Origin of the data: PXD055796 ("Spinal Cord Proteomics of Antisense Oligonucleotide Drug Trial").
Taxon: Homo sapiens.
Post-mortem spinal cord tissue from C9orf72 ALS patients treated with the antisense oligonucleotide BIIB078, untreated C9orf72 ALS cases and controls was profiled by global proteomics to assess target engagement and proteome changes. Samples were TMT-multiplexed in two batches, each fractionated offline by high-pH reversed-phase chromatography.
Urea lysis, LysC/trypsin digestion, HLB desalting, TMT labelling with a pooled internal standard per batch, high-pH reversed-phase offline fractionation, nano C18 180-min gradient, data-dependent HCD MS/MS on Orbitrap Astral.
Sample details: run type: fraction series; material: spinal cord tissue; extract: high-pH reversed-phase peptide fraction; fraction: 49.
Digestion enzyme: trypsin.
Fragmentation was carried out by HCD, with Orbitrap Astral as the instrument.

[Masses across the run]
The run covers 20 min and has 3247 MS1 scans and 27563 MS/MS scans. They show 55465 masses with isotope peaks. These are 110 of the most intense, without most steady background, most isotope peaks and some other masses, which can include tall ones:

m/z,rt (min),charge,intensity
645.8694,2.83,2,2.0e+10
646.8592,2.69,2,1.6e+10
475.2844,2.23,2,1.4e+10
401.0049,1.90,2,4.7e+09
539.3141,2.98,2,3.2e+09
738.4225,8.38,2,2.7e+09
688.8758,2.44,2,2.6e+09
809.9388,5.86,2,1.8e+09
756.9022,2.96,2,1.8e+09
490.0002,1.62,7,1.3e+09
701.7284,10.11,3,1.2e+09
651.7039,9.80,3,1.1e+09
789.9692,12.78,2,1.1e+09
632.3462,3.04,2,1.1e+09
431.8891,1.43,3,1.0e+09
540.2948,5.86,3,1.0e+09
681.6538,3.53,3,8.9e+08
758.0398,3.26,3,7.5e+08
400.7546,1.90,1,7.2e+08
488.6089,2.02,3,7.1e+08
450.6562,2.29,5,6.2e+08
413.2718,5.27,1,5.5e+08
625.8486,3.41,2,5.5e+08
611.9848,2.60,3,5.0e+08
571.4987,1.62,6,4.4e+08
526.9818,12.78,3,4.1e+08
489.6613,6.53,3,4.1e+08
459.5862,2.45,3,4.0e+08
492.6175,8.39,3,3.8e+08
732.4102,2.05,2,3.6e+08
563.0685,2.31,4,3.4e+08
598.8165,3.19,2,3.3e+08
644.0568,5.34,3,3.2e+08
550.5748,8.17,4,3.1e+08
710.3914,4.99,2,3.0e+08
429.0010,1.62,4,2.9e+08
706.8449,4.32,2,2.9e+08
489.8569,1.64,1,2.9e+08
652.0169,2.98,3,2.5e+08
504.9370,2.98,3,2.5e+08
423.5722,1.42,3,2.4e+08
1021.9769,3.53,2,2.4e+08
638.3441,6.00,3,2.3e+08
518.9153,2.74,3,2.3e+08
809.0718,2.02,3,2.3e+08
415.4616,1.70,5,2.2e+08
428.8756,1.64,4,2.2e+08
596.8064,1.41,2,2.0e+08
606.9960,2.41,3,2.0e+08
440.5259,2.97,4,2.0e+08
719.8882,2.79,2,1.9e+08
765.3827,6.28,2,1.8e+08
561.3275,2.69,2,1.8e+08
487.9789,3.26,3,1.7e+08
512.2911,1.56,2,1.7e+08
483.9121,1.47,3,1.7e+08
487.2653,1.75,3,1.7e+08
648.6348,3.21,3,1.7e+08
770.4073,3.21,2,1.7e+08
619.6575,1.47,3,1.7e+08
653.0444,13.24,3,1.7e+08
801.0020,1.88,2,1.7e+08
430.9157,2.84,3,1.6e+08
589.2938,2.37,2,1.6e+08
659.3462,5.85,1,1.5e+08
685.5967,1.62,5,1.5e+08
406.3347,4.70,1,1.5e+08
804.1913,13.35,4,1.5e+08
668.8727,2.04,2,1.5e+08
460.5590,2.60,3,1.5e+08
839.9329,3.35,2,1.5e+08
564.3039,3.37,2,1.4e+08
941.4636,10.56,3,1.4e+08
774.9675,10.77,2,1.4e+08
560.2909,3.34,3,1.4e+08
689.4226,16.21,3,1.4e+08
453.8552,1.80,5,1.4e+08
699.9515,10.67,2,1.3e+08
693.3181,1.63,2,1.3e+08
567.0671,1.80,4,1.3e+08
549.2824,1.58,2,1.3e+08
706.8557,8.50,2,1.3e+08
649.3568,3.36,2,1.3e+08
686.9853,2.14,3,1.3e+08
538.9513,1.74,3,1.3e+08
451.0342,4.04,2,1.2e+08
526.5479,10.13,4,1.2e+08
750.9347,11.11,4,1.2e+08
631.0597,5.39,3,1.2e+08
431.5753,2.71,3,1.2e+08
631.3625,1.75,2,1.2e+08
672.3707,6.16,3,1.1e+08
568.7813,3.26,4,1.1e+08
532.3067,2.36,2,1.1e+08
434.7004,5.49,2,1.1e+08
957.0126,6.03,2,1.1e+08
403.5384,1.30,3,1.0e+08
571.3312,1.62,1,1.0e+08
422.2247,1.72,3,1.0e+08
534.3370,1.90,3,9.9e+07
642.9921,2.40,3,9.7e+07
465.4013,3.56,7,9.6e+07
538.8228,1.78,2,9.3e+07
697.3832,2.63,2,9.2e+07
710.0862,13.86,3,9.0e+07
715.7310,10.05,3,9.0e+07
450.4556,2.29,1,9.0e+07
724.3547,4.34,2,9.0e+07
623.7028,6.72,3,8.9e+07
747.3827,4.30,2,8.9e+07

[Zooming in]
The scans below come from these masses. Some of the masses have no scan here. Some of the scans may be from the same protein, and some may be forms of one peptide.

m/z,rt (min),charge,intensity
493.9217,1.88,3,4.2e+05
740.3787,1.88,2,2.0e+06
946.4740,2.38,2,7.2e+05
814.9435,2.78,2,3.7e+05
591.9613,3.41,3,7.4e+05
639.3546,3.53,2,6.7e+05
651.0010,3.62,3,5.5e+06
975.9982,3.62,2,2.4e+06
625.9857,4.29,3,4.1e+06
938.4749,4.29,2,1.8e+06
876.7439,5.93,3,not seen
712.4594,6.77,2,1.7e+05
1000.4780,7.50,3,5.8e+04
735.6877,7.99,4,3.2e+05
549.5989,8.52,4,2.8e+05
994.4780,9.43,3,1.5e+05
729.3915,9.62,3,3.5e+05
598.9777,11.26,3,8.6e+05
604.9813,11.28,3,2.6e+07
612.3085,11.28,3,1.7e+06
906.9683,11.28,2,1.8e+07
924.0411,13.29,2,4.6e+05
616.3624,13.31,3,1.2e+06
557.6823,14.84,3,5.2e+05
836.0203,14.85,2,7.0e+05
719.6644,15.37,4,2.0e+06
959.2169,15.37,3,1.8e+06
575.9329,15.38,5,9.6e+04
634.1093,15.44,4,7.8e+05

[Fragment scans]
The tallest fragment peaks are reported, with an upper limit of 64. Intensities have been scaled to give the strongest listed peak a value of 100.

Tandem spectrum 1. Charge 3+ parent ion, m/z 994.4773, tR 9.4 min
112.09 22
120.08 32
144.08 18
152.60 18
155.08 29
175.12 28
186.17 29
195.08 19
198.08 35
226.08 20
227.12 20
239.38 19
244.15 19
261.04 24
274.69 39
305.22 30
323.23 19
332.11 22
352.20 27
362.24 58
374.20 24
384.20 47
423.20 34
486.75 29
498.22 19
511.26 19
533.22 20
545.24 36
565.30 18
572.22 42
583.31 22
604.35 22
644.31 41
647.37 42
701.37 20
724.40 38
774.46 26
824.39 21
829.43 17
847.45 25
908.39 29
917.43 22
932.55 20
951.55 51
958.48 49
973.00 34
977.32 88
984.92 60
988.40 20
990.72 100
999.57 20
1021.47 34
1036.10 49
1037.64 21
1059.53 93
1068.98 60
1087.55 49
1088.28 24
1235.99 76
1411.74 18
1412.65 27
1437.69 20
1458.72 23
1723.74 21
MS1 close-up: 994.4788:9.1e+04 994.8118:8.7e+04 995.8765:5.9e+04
Assignments: [(175.12, "y(1)+"), (1087.55, "y(10)+"), (362.24, "b(1)+"), (829.43, "b(6)+"), (958.48, "b(7)+"), (1059.53, "b(8)+"), (486.75, "y(9)-H2O++"), (724.40, "b(5)-H2O+"), (112.09, "R-NH3 immonium")]
Candidates, best first:
1) [TMTpro]-GPPEGSETMPYIDESPTMSPQLSAR - 0.90

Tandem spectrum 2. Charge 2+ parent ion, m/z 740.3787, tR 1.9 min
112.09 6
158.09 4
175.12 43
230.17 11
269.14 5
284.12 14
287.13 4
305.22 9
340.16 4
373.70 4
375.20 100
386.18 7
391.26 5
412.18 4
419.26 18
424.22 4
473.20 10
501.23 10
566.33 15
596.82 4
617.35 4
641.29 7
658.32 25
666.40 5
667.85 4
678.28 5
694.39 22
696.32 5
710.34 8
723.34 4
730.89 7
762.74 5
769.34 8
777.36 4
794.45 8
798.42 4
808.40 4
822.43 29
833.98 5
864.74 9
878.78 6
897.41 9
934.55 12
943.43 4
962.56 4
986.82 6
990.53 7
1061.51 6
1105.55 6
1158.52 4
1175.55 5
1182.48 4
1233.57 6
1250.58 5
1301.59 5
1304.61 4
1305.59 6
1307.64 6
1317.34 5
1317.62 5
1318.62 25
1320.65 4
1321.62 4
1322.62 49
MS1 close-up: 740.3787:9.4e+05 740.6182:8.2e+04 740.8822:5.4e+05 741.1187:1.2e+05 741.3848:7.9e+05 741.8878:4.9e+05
Assignments: [(175.12, "y(1)+"), (375.20, "y(3)+"), (658.32, "y(6)+"), (1061.51, "y(9)+"), (419.26, "b(1)+"), (566.33, "b(2)+"), (694.39, "b(3)+"), (990.53, "b(6)+"), (1105.55, "b(7)+"), (158.09, "y(1)-NH3+"), (287.13, "y(2)-NH3+"), (473.20, "y(4)-NH3+"), (641.29, "y(6)-NH3+"), (769.34, "y(7)-NH3+"), (897.41, "y(8)-NH3+"), (391.26, "a(1)+"), (666.40, "a(3)+"), (284.12, "int. PAD"), (412.18, "int. QPAD"), (112.09, "R-NH3 immonium"), (305.22, "whole tag")]
Candidates, best first:
1) [TMTpro]-NFQQPADAER - 0.99

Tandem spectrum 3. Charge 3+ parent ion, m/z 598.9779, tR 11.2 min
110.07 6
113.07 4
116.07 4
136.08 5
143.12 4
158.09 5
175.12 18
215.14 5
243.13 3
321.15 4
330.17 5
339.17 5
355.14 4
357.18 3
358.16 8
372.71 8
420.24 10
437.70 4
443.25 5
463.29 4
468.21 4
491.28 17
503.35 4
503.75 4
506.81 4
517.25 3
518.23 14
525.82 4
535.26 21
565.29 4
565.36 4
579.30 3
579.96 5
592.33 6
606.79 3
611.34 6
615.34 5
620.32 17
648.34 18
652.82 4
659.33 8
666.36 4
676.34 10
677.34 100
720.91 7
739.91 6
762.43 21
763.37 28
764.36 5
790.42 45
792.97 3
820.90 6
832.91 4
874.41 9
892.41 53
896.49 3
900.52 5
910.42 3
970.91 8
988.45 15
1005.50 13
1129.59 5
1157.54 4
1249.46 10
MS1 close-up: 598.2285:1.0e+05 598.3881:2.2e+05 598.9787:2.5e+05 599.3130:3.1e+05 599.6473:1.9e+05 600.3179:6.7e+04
Assignments: nothing assigned
Candidates, best first: none found

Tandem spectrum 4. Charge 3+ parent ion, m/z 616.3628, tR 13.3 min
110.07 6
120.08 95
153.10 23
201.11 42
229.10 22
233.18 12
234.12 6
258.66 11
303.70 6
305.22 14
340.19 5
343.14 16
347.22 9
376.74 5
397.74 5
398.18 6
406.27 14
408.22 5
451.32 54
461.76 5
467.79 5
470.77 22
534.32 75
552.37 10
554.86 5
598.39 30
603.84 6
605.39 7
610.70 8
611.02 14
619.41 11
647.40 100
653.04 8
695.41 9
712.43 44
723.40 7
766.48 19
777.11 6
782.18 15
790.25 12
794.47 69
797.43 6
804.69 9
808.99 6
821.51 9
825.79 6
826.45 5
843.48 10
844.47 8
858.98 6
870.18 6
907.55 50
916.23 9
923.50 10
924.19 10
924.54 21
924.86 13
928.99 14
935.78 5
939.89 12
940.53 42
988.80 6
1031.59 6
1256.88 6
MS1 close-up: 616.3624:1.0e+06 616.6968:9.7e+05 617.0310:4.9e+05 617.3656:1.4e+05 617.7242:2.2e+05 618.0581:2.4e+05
Assignments: [(451.32, "y(1)+"), (598.39, "y(2)+"), (712.43, "y(3)+"), (843.48, "y(4)+"), (940.53, "y(5)+"), (470.77, "y(5)++"), (406.27, "b(1)+"), (534.32, "b(2)+"), (647.40, "b(3)+"), (794.47, "b(4)+"), (907.55, "b(5)+"), (695.41, "y(3)-NH3+"), (826.45, "y(4)-NH3+"), (923.50, "y(5)-NH3+"), (619.41, "a(3)+"), (766.48, "a(4)+"), (201.11, "int. PM-CO"), (229.10, "int. PM"), (343.14, "int. PMN"), (120.08, "F immonium"), (305.22, "whole tag")]
Candidates, best first:
1) [TMTpro]-TQIFLPMNFK[TMTpro] - 0.99

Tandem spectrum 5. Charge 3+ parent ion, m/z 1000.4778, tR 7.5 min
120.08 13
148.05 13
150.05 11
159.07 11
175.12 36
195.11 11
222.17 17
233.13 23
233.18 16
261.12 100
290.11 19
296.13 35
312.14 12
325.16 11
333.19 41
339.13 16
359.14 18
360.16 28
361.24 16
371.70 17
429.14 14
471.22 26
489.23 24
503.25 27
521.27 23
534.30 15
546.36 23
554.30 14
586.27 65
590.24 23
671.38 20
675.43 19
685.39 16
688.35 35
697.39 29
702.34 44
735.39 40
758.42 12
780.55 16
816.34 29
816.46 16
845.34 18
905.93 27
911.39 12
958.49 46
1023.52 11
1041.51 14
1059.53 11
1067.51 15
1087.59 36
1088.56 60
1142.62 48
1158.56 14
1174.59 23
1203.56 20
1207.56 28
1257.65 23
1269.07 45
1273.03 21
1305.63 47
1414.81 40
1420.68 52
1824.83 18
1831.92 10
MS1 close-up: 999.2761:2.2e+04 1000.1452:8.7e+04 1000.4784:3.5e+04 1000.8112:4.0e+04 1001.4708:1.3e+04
Assignments: [(175.12, "y(1)+"), (333.19, "y(3)+"), (671.38, "y(6)+"), (758.42, "y(7)+"), (1174.59, "y(11)+"), (685.39, "b(4)+"), (958.49, "b(7)+"), (1059.53, "b(8)+"), (1041.51, "b(8)-H2O+")]
Candidates, best first:
1) [TMTpro]-GPPEGSETM[Oxidation]PYIDESPTMSPQLSAR via the M+2 peak - 0.75
2) [TMTpro]-GPPEGSETMP[Oxidation]YIDESPTMSPQLSAR via the M+2 peak - 0.10
3) [TMTpro]-GPPEGSETMPYIDESPTM[Oxidation]SPQLSAR via the M+2 peak - 0.05
The site of the modification is ambiguous.

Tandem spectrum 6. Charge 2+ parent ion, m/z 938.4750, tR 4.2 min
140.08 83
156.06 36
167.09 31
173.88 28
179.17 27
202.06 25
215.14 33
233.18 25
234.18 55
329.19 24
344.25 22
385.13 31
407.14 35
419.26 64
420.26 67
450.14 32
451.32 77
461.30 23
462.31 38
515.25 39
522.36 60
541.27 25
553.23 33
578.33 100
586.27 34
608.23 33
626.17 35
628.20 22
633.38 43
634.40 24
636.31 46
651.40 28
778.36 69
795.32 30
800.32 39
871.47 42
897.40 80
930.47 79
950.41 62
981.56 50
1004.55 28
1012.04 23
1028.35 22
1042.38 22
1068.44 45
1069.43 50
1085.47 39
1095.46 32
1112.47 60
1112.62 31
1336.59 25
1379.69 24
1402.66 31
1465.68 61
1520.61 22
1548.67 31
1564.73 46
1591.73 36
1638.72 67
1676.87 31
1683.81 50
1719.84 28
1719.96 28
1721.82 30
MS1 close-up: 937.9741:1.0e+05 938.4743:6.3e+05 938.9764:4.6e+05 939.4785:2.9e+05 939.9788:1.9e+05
Assignments: [(451.32, "y(1)+"), (522.36, "y(2)+"), (651.40, "y(3)+"), (419.26, "b(1)+"), (636.31, "b(3)+"), (1112.47, "b(7)+"), (633.38, "y(3)-H2O+"), (1336.59, "b(9)-H2O+")]
Candidates, best first:
1) [TMTpro]-NC[Carbamidomethyl]GEMSEIEAK[TMTpro] - 0.99

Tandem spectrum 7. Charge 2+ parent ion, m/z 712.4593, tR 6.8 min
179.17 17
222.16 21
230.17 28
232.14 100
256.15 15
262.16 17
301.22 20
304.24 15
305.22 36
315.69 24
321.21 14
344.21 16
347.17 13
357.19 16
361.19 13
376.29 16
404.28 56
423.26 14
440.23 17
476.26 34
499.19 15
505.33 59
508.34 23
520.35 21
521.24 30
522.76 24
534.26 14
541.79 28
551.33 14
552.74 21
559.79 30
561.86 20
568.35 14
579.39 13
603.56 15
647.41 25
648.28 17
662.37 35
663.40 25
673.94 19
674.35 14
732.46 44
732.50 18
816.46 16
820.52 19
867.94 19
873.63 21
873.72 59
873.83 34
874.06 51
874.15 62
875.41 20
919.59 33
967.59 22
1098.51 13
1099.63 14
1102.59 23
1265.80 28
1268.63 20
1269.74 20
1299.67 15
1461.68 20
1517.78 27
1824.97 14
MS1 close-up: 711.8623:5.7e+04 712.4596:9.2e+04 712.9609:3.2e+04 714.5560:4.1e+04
Assignments: [(508.34, "y(2)+"), (579.39, "y(3)+"), (820.52, "y(6)+"), (919.59, "y(7)+"), (404.28, "b(1)+"), (505.33, "b(2)+"), (732.46, "b(5)+"), (376.29, "a(1)+")]
Candidates, best first:
1) [TMTpro]-VTVAGLAGK[TMTpro] - 0.99

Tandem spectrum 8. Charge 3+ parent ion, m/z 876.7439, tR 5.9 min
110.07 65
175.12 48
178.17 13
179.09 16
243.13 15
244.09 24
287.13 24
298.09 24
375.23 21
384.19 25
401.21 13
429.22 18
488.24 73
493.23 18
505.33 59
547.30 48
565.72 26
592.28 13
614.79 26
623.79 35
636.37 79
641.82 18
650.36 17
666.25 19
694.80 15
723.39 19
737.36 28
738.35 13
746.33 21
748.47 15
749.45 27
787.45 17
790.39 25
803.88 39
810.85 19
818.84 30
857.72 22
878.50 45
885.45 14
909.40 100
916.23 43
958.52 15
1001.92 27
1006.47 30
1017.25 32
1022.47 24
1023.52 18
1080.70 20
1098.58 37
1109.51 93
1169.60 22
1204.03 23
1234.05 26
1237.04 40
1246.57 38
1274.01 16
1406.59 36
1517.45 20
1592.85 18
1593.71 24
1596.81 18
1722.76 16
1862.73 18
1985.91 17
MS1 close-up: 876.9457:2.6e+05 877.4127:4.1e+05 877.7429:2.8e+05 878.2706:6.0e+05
Assignments: [(175.12, "y(1)+"), (401.21, "y(3)+"), (488.24, "y(4)+"), (746.33, "y(6)+"), (909.40, "y(7)+"), (1022.47, "y(8)+"), (1109.51, "y(9)+"), (1246.57, "y(10)+"), (623.79, "y(10)++"), (1406.59, "y(11)+"), (818.84, "y(13)++"), (505.33, "b(2)+"), (636.37, "b(3)+"), (749.45, "b(4)+"), (878.50, "b(5)+"), (803.88, "b(11)++"), (1006.47, "b(14)++"), (287.13, "y(2)-NH3+"), (384.19, "y(3)-NH3+"), (614.79, "y(10)-H2O++"), (694.80, "y(11)-H2O++"), (1862.73, "y(15)-NH3+"), (243.13, "int. LE"), (244.09, "int. EN"), (298.09, "int. C[Carbamidomethyl]H"), (493.23, "int. SIYE"), (110.07, "H immonium")]
Candidates, best first:
1) [TMTpro]-SLMLENTEC[Carbamidomethyl]HSIYEESPER - 0.99

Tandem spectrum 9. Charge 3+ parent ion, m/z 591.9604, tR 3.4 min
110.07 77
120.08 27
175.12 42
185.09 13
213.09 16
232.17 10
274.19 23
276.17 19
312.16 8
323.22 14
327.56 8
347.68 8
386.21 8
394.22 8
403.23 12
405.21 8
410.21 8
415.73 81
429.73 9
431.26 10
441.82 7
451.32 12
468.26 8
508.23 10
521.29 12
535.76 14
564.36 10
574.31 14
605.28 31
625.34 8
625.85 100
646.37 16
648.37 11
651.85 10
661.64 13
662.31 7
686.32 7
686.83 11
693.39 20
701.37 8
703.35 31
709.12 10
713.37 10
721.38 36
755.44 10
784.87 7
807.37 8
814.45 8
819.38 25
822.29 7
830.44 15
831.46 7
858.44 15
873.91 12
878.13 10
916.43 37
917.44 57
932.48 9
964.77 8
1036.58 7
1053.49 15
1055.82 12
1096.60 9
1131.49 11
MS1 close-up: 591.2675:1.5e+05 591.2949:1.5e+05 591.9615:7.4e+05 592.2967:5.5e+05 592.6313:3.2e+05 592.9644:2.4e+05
Assignments: [(175.12, "y(1)+"), (274.19, "y(2)+"), (403.23, "y(3)+"), (605.28, "y(5)+"), (819.38, "y(7)+"), (916.43, "y(8)+"), (1053.49, "y(9)+"), (574.31, "b(3)+"), (721.38, "b(4)+"), (858.44, "b(5)+"), (429.73, "b(5)++"), (535.76, "b(7)++"), (686.32, "b(10)++"), (693.39, "a(4)+"), (830.44, "a(5)+"), (312.16, "int. PDV"), (110.07, "H immonium"), (120.08, "F immonium"), (686.83, "b(10)++ M+1")]
Candidates, best first:
1) [TMTpro]-Q[Ammonia-loss]ASFHPDVSDEVR - 0.70

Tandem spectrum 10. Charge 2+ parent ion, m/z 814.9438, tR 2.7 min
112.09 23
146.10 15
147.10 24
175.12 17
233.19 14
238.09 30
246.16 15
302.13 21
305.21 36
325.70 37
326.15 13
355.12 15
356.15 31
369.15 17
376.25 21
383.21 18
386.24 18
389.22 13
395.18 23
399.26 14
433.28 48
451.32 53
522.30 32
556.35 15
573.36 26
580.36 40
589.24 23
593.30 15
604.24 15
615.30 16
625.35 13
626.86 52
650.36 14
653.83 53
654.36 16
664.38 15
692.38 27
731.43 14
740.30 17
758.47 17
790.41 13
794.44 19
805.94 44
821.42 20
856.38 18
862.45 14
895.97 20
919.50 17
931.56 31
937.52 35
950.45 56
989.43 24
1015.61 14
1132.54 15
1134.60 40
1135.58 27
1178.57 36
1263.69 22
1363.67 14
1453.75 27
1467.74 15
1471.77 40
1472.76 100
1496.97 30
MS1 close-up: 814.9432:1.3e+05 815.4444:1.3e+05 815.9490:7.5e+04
Assignments: [(451.32, "y(1)+"), (580.36, "y(2)+"), (937.52, "y(5)+"), (433.28, "b(1)+"), (593.30, "b(2)+"), (692.38, "b(3)+"), (821.42, "b(4)+"), (950.45, "b(5)+"), (1178.57, "b(7)+"), (919.50, "y(5)-H2O+"), (664.38, "a(3)+"), (805.94, "prec-H2O++"), (305.21, "whole tag")]
Candidates, best first:
1) [TMTpro]-QC[Carbamidomethyl]VEEVEK[TMTpro] - 0.99

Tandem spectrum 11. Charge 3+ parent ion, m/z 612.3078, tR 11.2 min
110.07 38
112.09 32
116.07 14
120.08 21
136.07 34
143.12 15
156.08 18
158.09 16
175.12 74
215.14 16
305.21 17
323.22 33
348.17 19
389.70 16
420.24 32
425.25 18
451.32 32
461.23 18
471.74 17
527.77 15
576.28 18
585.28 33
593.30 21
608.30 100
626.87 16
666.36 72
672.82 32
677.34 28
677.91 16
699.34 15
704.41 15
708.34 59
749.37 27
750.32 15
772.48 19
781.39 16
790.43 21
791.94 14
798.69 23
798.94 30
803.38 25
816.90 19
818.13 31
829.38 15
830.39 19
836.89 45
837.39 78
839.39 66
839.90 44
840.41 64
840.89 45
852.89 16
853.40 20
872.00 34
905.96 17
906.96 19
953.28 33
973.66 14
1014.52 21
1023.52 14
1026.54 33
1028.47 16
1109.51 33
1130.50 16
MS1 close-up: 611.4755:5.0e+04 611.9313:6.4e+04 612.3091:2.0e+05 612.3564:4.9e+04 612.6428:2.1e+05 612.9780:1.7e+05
Assignments: [(175.12, "y(1)+"), (666.36, "y(5)+"), (608.30, "y(10)++"), (672.82, "y(11)++"), (708.34, "y(12)++"), (420.24, "b(1)+"), (677.34, "b(4)+"), (790.43, "b(5)+"), (158.09, "y(1)-NH3+"), (1028.47, "y(8)-NH3+"), (699.34, "y(12)-H2O++"), (112.09, "R-NH3 immonium"), (136.07, "Y immonium"), (305.21, "whole tag")]
Candidates, best first:
1) [TMTpro]-DAEGILEDLQSYR + a sodium ion in place of a proton (+21.982 Da) (site open) - 0.90

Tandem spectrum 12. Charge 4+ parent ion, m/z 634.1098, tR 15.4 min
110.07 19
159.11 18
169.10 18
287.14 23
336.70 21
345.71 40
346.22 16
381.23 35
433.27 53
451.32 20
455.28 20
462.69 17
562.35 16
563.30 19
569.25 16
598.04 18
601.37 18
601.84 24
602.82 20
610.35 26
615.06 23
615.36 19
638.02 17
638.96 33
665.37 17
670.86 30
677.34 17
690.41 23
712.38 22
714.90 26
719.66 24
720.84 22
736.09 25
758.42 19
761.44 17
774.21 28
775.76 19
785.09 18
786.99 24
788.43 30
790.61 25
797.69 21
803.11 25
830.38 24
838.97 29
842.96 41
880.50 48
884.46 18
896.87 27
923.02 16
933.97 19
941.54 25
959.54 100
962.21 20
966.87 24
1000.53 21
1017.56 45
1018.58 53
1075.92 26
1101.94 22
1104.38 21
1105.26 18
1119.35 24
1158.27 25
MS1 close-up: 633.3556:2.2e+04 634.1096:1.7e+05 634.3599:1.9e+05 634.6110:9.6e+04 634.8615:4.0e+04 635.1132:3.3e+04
Assignments: [(880.50, "y(7)+"), (1017.56, "y(8)+"), (665.37, "y(11)++"), (758.42, "y(13)++"), (433.27, "b(1)+"), (690.41, "b(4)+"), (761.44, "b(5)+"), (1018.58, "b(8)+"), (1000.53, "y(8)-NH3+"), (842.96, "y(15)-NH3++"), (601.37, "b(3)-H2O+"), (287.14, "int. SQA"), (110.07, "H immonium")]
Candidates, best first:
1) [TMTpro]-QVSAAASVVSQALHDLLQHVR - 0.90

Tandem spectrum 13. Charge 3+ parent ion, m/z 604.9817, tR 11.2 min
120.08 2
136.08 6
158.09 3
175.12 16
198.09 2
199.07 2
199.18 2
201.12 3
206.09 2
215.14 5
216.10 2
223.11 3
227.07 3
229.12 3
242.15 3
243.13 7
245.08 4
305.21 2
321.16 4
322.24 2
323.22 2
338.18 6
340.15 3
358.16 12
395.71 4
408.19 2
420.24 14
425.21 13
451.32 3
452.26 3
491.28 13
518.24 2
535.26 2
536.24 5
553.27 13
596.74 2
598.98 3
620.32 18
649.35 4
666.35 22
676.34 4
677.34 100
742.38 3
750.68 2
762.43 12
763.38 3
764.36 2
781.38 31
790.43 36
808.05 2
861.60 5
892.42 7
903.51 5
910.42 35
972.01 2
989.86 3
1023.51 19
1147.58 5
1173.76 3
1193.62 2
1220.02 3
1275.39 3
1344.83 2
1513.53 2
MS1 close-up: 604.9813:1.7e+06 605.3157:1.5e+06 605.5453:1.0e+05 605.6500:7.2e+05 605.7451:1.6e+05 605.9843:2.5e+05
Against scan 11, this peptide measures about 21.98 Da lighter. Shared peaks include scan 11's b(1)+, b(4)+, b(5)+, y(1)+ and y(5)+.
Assignments: [(175.12, "y(1)+"), (338.18, "y(2)+"), (425.21, "y(3)+"), (553.27, "y(4)+"), (666.35, "y(5)+"), (781.38, "y(6)+"), (910.42, "y(7)+"), (1023.51, "y(8)+"), (1193.62, "y(10)+"), (420.24, "b(1)+"), (491.28, "b(2)+"), (620.32, "b(3)+"), (677.34, "b(4)+"), (790.43, "b(5)+"), (903.51, "b(6)+"), (1147.58, "b(8)+"), (158.09, "y(1)-NH3+"), (321.16, "y(2)-NH3+"), (408.19, "y(3)-NH3+"), (535.26, "y(4)-H2O+"), (536.24, "y(4)-NH3+"), (763.38, "y(6)-H2O+"), (764.36, "y(6)-NH3+"), (892.42, "y(7)-H2O+"), (649.35, "a(4)+"), (762.43, "a(5)+"), (598.98, "prec-H2O+++"), (198.09, "int. QS-H2O"), (201.12, "int. DL-CO"), (215.14, "int. LE-CO"), (216.10, "int. QS"), (227.07, "int. ED-H2O"), (229.12, "int. DL"), (242.15, "int. LQ"), (243.13, "int. LE"), (245.08, "int. ED"), (340.15, "int. LED-H2O"), (358.16, "int. LED"), (136.08, "Y immonium"), (305.21, "whole tag")]
Candidates, best first:
1) [TMTpro]-DAEGILEDLQSYR - 0.99

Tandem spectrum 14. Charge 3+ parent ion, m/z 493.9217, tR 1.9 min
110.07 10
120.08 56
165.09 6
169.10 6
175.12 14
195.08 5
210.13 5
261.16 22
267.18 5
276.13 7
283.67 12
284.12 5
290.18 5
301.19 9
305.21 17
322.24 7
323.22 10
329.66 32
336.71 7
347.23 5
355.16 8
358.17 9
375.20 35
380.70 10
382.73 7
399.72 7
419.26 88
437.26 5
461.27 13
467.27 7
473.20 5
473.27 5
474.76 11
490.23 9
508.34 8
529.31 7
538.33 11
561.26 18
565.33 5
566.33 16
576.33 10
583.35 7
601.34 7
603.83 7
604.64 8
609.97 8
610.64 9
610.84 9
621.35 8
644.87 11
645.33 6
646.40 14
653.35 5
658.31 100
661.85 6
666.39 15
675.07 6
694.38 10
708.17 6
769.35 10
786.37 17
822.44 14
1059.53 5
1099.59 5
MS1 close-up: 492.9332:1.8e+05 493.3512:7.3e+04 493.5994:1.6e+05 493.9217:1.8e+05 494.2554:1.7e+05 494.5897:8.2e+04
The same neutral mass as scan 2, at another charge and at about the same time. Recurring here: that scan's b(1)+, b(2)+, b(3)+, y(1)+, y(3)+ and y(6)+.
Assignments: [(175.12, "y(1)+"), (375.20, "y(3)+"), (490.23, "y(4)+"), (561.26, "y(5)+"), (658.31, "y(6)+"), (329.66, "y(6)++"), (786.37, "y(7)+"), (419.26, "b(1)+"), (566.33, "b(2)+"), (694.38, "b(3)+"), (822.44, "b(4)+"), (358.17, "y(3)-NH3+"), (473.20, "y(4)-NH3+"), (769.35, "y(7)-NH3+"), (538.33, "a(2)+"), (666.39, "a(3)+"), (169.10, "int. PA"), (276.13, "int. FQ"), (284.12, "int. PAD"), (355.16, "int. PADA"), (120.08, "F immonium"), (305.21, "whole tag")]
Candidates, best first:
1) [TMTpro]-NFQQPADAER - 0.99

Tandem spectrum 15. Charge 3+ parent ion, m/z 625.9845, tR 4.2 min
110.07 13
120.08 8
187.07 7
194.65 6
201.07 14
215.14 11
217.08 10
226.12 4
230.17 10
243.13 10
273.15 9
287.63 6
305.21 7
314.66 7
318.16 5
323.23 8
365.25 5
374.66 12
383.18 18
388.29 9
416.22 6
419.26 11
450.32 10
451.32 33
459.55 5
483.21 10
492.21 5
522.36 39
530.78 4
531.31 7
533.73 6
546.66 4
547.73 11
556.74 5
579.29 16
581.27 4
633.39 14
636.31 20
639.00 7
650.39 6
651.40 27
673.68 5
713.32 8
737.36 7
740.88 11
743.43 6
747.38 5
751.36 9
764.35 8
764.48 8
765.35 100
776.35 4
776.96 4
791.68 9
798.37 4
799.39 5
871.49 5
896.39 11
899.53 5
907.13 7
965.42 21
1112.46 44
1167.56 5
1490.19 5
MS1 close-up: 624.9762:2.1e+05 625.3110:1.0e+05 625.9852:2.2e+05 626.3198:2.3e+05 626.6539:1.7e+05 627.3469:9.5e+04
The same neutral mass as scan 6, in a different charge state and at about the same time. Shared peaks include that scan's b(1)+, b(3)+, b(7)+, y(1)+, y(2)+ and y(3)+.
Assignments: [(451.32, "y(1)+"), (522.36, "y(2)+"), (651.40, "y(3)+"), (764.48, "y(4)+"), (419.26, "b(1)+"), (579.29, "b(2)+"), (636.31, "b(3)+"), (765.35, "b(4)+"), (896.39, "b(5)+"), (1112.46, "b(7)+"), (633.39, "y(3)-H2O+"), (965.42, "b(6)-H2O+"), (737.36, "a(4)+"), (187.07, "int. GE"), (215.14, "int. EI-CO"), (217.08, "int. SE"), (243.13, "int. EI"), (305.21, "whole tag")]
Candidates, best first:
1) [TMTpro]-NC[Carbamidomethyl]GEMSEIEAK[TMTpro] - 0.99

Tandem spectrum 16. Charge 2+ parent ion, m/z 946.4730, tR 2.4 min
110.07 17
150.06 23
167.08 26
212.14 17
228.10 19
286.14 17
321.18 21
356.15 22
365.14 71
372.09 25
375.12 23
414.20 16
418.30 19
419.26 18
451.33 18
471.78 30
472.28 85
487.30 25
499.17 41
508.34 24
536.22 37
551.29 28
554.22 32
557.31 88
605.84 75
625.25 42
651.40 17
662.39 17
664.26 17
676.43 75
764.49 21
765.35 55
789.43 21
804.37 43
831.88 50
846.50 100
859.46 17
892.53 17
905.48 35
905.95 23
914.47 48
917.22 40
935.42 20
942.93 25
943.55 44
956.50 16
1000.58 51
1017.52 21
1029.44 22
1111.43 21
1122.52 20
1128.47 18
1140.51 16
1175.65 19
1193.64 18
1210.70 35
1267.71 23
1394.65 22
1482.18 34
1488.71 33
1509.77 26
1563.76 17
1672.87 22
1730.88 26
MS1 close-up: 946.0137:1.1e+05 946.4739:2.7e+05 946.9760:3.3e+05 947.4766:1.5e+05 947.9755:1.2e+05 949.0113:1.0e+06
Relative to scan 6, the neutral mass is about 16.00 Da heavier. Shared peaks include that scan's b(1)+, y(1)+ and y(3)+. Moved by the same mass: that scan's b(7)+ to 1128.47.
Assignments: [(451.33, "y(1)+"), (651.40, "y(3)+"), (764.49, "y(4)+"), (419.26, "b(1)+"), (765.35, "b(4)+"), (1128.47, "b(7)+"), (935.42, "b(6)-CH4SO+"), (1111.43, "b(7)-NH3+"), (551.29, "a(2)+"), (914.47, "prec-CH4SO++")]
Candidates, best first:
1) [TMTpro]-NC[Carbamidomethyl]GEM[Oxidation]SEIEAK[TMTpro] - 0.90

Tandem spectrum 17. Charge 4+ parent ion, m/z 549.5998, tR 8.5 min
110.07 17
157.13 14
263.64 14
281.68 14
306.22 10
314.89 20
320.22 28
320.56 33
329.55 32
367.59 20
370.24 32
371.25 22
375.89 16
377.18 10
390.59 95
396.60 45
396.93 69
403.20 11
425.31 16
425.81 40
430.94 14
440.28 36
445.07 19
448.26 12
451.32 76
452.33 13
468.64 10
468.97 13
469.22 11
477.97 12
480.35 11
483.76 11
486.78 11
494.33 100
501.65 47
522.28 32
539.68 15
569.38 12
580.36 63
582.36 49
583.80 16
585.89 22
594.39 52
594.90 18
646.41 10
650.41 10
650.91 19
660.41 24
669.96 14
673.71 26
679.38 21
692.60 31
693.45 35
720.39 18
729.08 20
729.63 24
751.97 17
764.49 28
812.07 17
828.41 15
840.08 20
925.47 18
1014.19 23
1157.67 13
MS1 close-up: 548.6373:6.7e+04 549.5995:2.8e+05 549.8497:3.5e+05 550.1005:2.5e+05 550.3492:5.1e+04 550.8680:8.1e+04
Assignments: [(451.32, "y(1)+"), (580.36, "y(2)+"), (693.45, "y(3)+"), (764.49, "y(4)+"), (425.81, "b(2)++"), (494.33, "b(3)++"), (367.59, "b(4)+++"), (594.39, "b(5)++"), (396.60, "b(5)+++"), (440.28, "b(6)+++"), (477.97, "b(7)+++"), (751.97, "b(8)++"), (501.65, "b(8)+++"), (582.36, "b(10)+++"), (281.68, "y(2)-H2O++"), (585.89, "b(5)-NH3++"), (650.91, "b(6)-H2O++"), (403.20, "int. SMLA"), (110.07, "H immonium")]
Candidates, best first:
1) [TMTpro]-K[TMTpro]LHISMLALEK[TMTpro] - 0.99

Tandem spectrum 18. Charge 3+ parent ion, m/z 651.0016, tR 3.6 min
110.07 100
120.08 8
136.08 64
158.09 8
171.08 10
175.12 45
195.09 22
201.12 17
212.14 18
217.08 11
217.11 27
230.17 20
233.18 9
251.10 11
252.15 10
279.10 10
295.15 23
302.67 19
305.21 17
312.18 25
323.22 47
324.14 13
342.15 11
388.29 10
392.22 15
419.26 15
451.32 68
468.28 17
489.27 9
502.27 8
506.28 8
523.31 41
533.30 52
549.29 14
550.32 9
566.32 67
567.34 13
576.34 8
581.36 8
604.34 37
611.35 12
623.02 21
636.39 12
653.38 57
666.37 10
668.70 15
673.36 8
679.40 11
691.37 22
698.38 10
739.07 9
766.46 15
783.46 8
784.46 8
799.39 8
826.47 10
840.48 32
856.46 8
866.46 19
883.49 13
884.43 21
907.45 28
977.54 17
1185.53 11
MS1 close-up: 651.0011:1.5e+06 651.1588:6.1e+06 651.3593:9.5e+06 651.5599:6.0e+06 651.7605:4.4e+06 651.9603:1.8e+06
Assignments: [(451.32, "y(1)+"), (653.38, "y(3)+"), (766.46, "y(4)+"), (419.26, "b(1)+"), (533.30, "b(2)+"), (604.34, "b(3)+"), (691.37, "b(4)+"), (907.45, "b(6)+"), (1185.53, "b(8)+"), (673.36, "b(4)-H2O+"), (576.34, "a(3)+"), (136.08, "Y immonium"), (305.21, "whole tag")]
Candidates, best first:
1) [TMTpro]-NNASTDYDLSDK[TMTpro] - 0.99

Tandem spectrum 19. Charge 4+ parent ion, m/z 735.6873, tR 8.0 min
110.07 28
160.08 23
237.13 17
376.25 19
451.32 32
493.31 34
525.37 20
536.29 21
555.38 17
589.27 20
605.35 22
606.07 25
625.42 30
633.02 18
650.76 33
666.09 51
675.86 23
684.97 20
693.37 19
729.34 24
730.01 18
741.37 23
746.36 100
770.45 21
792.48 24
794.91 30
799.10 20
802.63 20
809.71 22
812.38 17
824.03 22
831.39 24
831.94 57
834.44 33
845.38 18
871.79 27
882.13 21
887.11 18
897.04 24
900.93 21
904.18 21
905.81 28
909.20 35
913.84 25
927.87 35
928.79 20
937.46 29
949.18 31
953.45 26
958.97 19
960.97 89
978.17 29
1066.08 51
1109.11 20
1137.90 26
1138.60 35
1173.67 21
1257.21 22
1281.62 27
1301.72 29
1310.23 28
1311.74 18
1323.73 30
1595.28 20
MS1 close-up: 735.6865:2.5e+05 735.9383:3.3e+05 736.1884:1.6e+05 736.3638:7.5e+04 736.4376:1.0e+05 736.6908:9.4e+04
Assignments: [(746.36, "y(6)+"), (675.86, "y(9)++"), (831.94, "y(13)++"), (376.25, "b(1)+"), (824.03, "b(12)++")]
Candidates, best first:
1) [TMTpro]-AGIK[TMTpro]VTVAGLAGK[TMTpro]DPVQC[Carbamidomethyl]SR - 0.90

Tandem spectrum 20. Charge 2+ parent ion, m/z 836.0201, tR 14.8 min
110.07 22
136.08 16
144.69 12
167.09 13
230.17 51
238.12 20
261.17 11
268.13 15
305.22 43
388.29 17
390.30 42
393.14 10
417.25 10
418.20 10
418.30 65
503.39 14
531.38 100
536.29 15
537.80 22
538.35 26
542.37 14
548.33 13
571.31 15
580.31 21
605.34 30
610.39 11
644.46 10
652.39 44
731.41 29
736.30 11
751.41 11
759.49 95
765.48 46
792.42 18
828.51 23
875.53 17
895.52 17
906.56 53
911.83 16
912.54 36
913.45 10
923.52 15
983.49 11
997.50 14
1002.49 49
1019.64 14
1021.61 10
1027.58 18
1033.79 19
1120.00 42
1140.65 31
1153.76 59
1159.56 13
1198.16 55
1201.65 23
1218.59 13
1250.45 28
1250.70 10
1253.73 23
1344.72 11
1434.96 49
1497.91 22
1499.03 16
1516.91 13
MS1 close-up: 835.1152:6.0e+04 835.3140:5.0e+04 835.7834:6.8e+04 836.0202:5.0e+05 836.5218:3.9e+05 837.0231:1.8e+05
Assignments: [(538.35, "y(2)+"), (652.39, "y(3)+"), (765.48, "y(4)+"), (912.54, "y(5)+"), (1027.58, "y(6)+"), (1140.65, "y(7)+"), (1253.73, "y(8)+"), (418.30, "b(1)+"), (531.38, "b(2)+"), (644.46, "b(3)+"), (759.49, "b(4)+"), (906.56, "b(5)+"), (1019.64, "b(6)+"), (895.52, "y(5)-NH3+"), (390.30, "a(1)+"), (503.39, "a(2)+"), (305.22, "whole tag")]
Candidates, best first:
1) [TMTpro]-LILDFLNSK[TMTpro] - 0.99

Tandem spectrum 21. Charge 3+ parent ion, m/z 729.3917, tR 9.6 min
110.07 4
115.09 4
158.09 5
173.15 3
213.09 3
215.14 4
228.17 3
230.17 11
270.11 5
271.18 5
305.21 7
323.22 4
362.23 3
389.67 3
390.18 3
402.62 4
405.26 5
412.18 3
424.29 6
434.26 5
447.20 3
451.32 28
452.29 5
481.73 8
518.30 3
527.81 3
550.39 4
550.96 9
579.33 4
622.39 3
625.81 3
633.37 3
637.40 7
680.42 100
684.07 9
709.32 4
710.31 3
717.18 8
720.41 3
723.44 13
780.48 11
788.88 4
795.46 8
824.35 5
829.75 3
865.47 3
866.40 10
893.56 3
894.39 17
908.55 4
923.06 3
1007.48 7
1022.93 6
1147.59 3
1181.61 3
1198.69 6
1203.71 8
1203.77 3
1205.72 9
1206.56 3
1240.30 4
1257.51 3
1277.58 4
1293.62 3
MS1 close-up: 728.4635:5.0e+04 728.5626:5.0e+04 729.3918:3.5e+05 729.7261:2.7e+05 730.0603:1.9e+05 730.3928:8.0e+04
Assignments: [(451.32, "y(1)+"), (550.39, "y(2)+"), (780.48, "y(4)+"), (893.56, "y(5)+"), (434.26, "b(1)+"), (709.32, "b(3)+"), (824.35, "b(4)+"), (1293.62, "b(8)+"), (637.40, "y(8)-H2O++"), (305.21, "whole tag")]
Candidates, best first:
1) [TMTpro]-EC[Carbamidomethyl]DN[Deamidated]ALRELETVK[TMTpro] - 0.75
2) [TMTpro]-EC[Carbamidomethyl]DNALRELETVK[TMTpro] via the M+1 peak - 0.15
Either deamidation, or the instrument picked a heavier isotope.

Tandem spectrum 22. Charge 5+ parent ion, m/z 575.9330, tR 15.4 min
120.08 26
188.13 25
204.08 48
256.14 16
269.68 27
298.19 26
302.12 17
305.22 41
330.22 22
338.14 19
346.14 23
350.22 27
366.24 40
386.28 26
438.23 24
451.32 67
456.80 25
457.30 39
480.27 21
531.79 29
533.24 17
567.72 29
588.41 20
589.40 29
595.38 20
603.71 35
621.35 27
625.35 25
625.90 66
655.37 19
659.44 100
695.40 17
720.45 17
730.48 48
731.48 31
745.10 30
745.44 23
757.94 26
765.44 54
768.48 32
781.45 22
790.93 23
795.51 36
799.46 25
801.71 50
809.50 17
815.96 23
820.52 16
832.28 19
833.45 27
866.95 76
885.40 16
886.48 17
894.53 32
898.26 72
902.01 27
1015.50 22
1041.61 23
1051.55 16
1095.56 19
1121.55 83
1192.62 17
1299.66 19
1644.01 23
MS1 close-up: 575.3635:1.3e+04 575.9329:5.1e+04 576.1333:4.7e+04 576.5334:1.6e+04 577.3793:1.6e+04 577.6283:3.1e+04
Assignments: [(451.32, "y(1)+"), (269.68, "y(2)++"), (595.38, "y(3)+"), (298.19, "y(3)++"), (799.46, "y(5)+"), (1041.61, "y(7)+"), (625.35, "y(9)++"), (588.41, "b(3)+"), (659.44, "b(4)+"), (730.48, "b(5)+"), (781.45, "y(5)-H2O+"), (894.53, "y(6)-H2O+"), (765.44, "y(12)-NH3++"), (815.96, "y(13)-NH3++"), (338.14, "int. AHE"), (120.08, "F immonium"), (305.22, "whole tag")]
Candidates, best first:
1) [TMTpro]-GLIAAIC[Carbamidomethyl]AGPTALLAHEIGFGSK[TMTpro] - 0.90

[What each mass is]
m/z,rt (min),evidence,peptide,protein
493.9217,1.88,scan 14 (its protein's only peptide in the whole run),[TMTpro]-NFQQPADAER,PABPC4 (or a close relative) (rests on one peptide)
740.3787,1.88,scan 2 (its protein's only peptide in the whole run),[TMTpro]-NFQQPADAER,PABPC4 (or a close relative) (rests on one peptide)
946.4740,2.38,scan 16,[TMTpro]-NC[Carbamidomethyl]GEM[Oxidation]SEIEAK[TMTpro],TLN2
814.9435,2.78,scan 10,[TMTpro]-QC[Carbamidomethyl]VEEVEK[TMTpro],ABR
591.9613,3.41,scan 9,[TMTpro]-Q[Ammonia-loss]ASFHPDVSDEVR (uncertain),"TLN2, if the peptide is right"
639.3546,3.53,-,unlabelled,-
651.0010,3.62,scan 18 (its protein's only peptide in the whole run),[TMTpro]-NNASTDYDLSDK[TMTpro],RPL3 (rests on one peptide)
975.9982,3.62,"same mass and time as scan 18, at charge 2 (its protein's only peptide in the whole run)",[TMTpro]-NNASTDYDLSDK[TMTpro],RPL3 (rests on one peptide)
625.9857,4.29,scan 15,[TMTpro]-NC[Carbamidomethyl]GEMSEIEAK[TMTpro],TLN2
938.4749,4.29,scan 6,[TMTpro]-NC[Carbamidomethyl]GEMSEIEAK[TMTpro],TLN2
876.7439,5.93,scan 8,[TMTpro]-SLMLENTEC[Carbamidomethyl]HSIYEESPER,WDR47
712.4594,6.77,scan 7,[TMTpro]-VTVAGLAGK[TMTpro],PARK7
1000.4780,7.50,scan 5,[TMTpro]-GPPEGSETM[Oxidation]PYIDESPTMSPQLSAR via the M+2 peak (site uncertain),ABR
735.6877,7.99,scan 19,[TMTpro]-AGIK[TMTpro]VTVAGLAGK[TMTpro]DPVQC[Carbamidomethyl]SR,PARK7
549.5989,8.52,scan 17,[TMTpro]-K[TMTpro]LHISMLALEK[TMTpro],WDR47
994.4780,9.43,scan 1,[TMTpro]-GPPEGSETMPYIDESPTMSPQLSAR,ABR
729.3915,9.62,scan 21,[TMTpro]-EC[Carbamidomethyl]DN[Deamidated]ALRELETVK[TMTpro] (uncertain),TLN2
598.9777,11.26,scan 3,unlabelled,-
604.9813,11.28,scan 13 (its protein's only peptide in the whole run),[TMTpro]-DAEGILEDLQSYR,CYRIB (rests on one peptide)
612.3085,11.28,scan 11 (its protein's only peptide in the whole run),"[TMTpro]-DAEGILEDLQSYR and a sodium ion in place of a proton (+21.982 Da), position not fixed by the fragments",CYRIB (rests on one peptide)
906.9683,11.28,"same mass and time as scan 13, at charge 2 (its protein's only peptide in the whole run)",[TMTpro]-DAEGILEDLQSYR,CYRIB (rests on one peptide)
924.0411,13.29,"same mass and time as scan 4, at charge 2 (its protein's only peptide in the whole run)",[TMTpro]-TQIFLPMNFK[TMTpro],ART3 (rests on one peptide)
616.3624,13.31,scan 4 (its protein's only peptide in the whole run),[TMTpro]-TQIFLPMNFK[TMTpro],ART3 (rests on one peptide)
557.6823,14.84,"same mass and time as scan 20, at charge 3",[TMTpro]-LILDFLNSK[TMTpro],WDR47
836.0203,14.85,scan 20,[TMTpro]-LILDFLNSK[TMTpro],WDR47
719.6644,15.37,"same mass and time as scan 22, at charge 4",[TMTpro]-GLIAAIC[Carbamidomethyl]AGPTALLAHEIGFGSK[TMTpro],PARK7
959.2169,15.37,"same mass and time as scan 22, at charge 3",[TMTpro]-GLIAAIC[Carbamidomethyl]AGPTALLAHEIGFGSK[TMTpro],PARK7
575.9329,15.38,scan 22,[TMTpro]-GLIAAIC[Carbamidomethyl]AGPTALLAHEIGFGSK[TMTpro],PARK7
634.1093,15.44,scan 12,[TMTpro]-QVSAAASVVSQALHDLLQHVR,TLN2

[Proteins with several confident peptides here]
- Scans 1, 5 and 10: 2 peptides of Active breakpoint cluster region-related protein (ABR, Q12979). These scans cover residues 39-63 and 666-673 of its 859 residues.
- Scans 6, 12, 15, 16 and 21: 3 peptides of Talin-2 (TLN2, Q9Y4G6). These scans cover residues 288-298, 769-789 and 1364-1376 of its 2542 residues. Scan 9 may belong here too.
- Scans 7, 19 and 22: 3 peptides of Parkinson disease protein 7 (PARK7, Q99497). These scans cover residues 29-48 and 100-122 of its 189 residues.
- Scans 8, 17 and 20: 3 peptides of WD repeat-containing protein 47 (WDR47, O94967). These scans cover residues 17-36 and 359-377 of its 919 residues.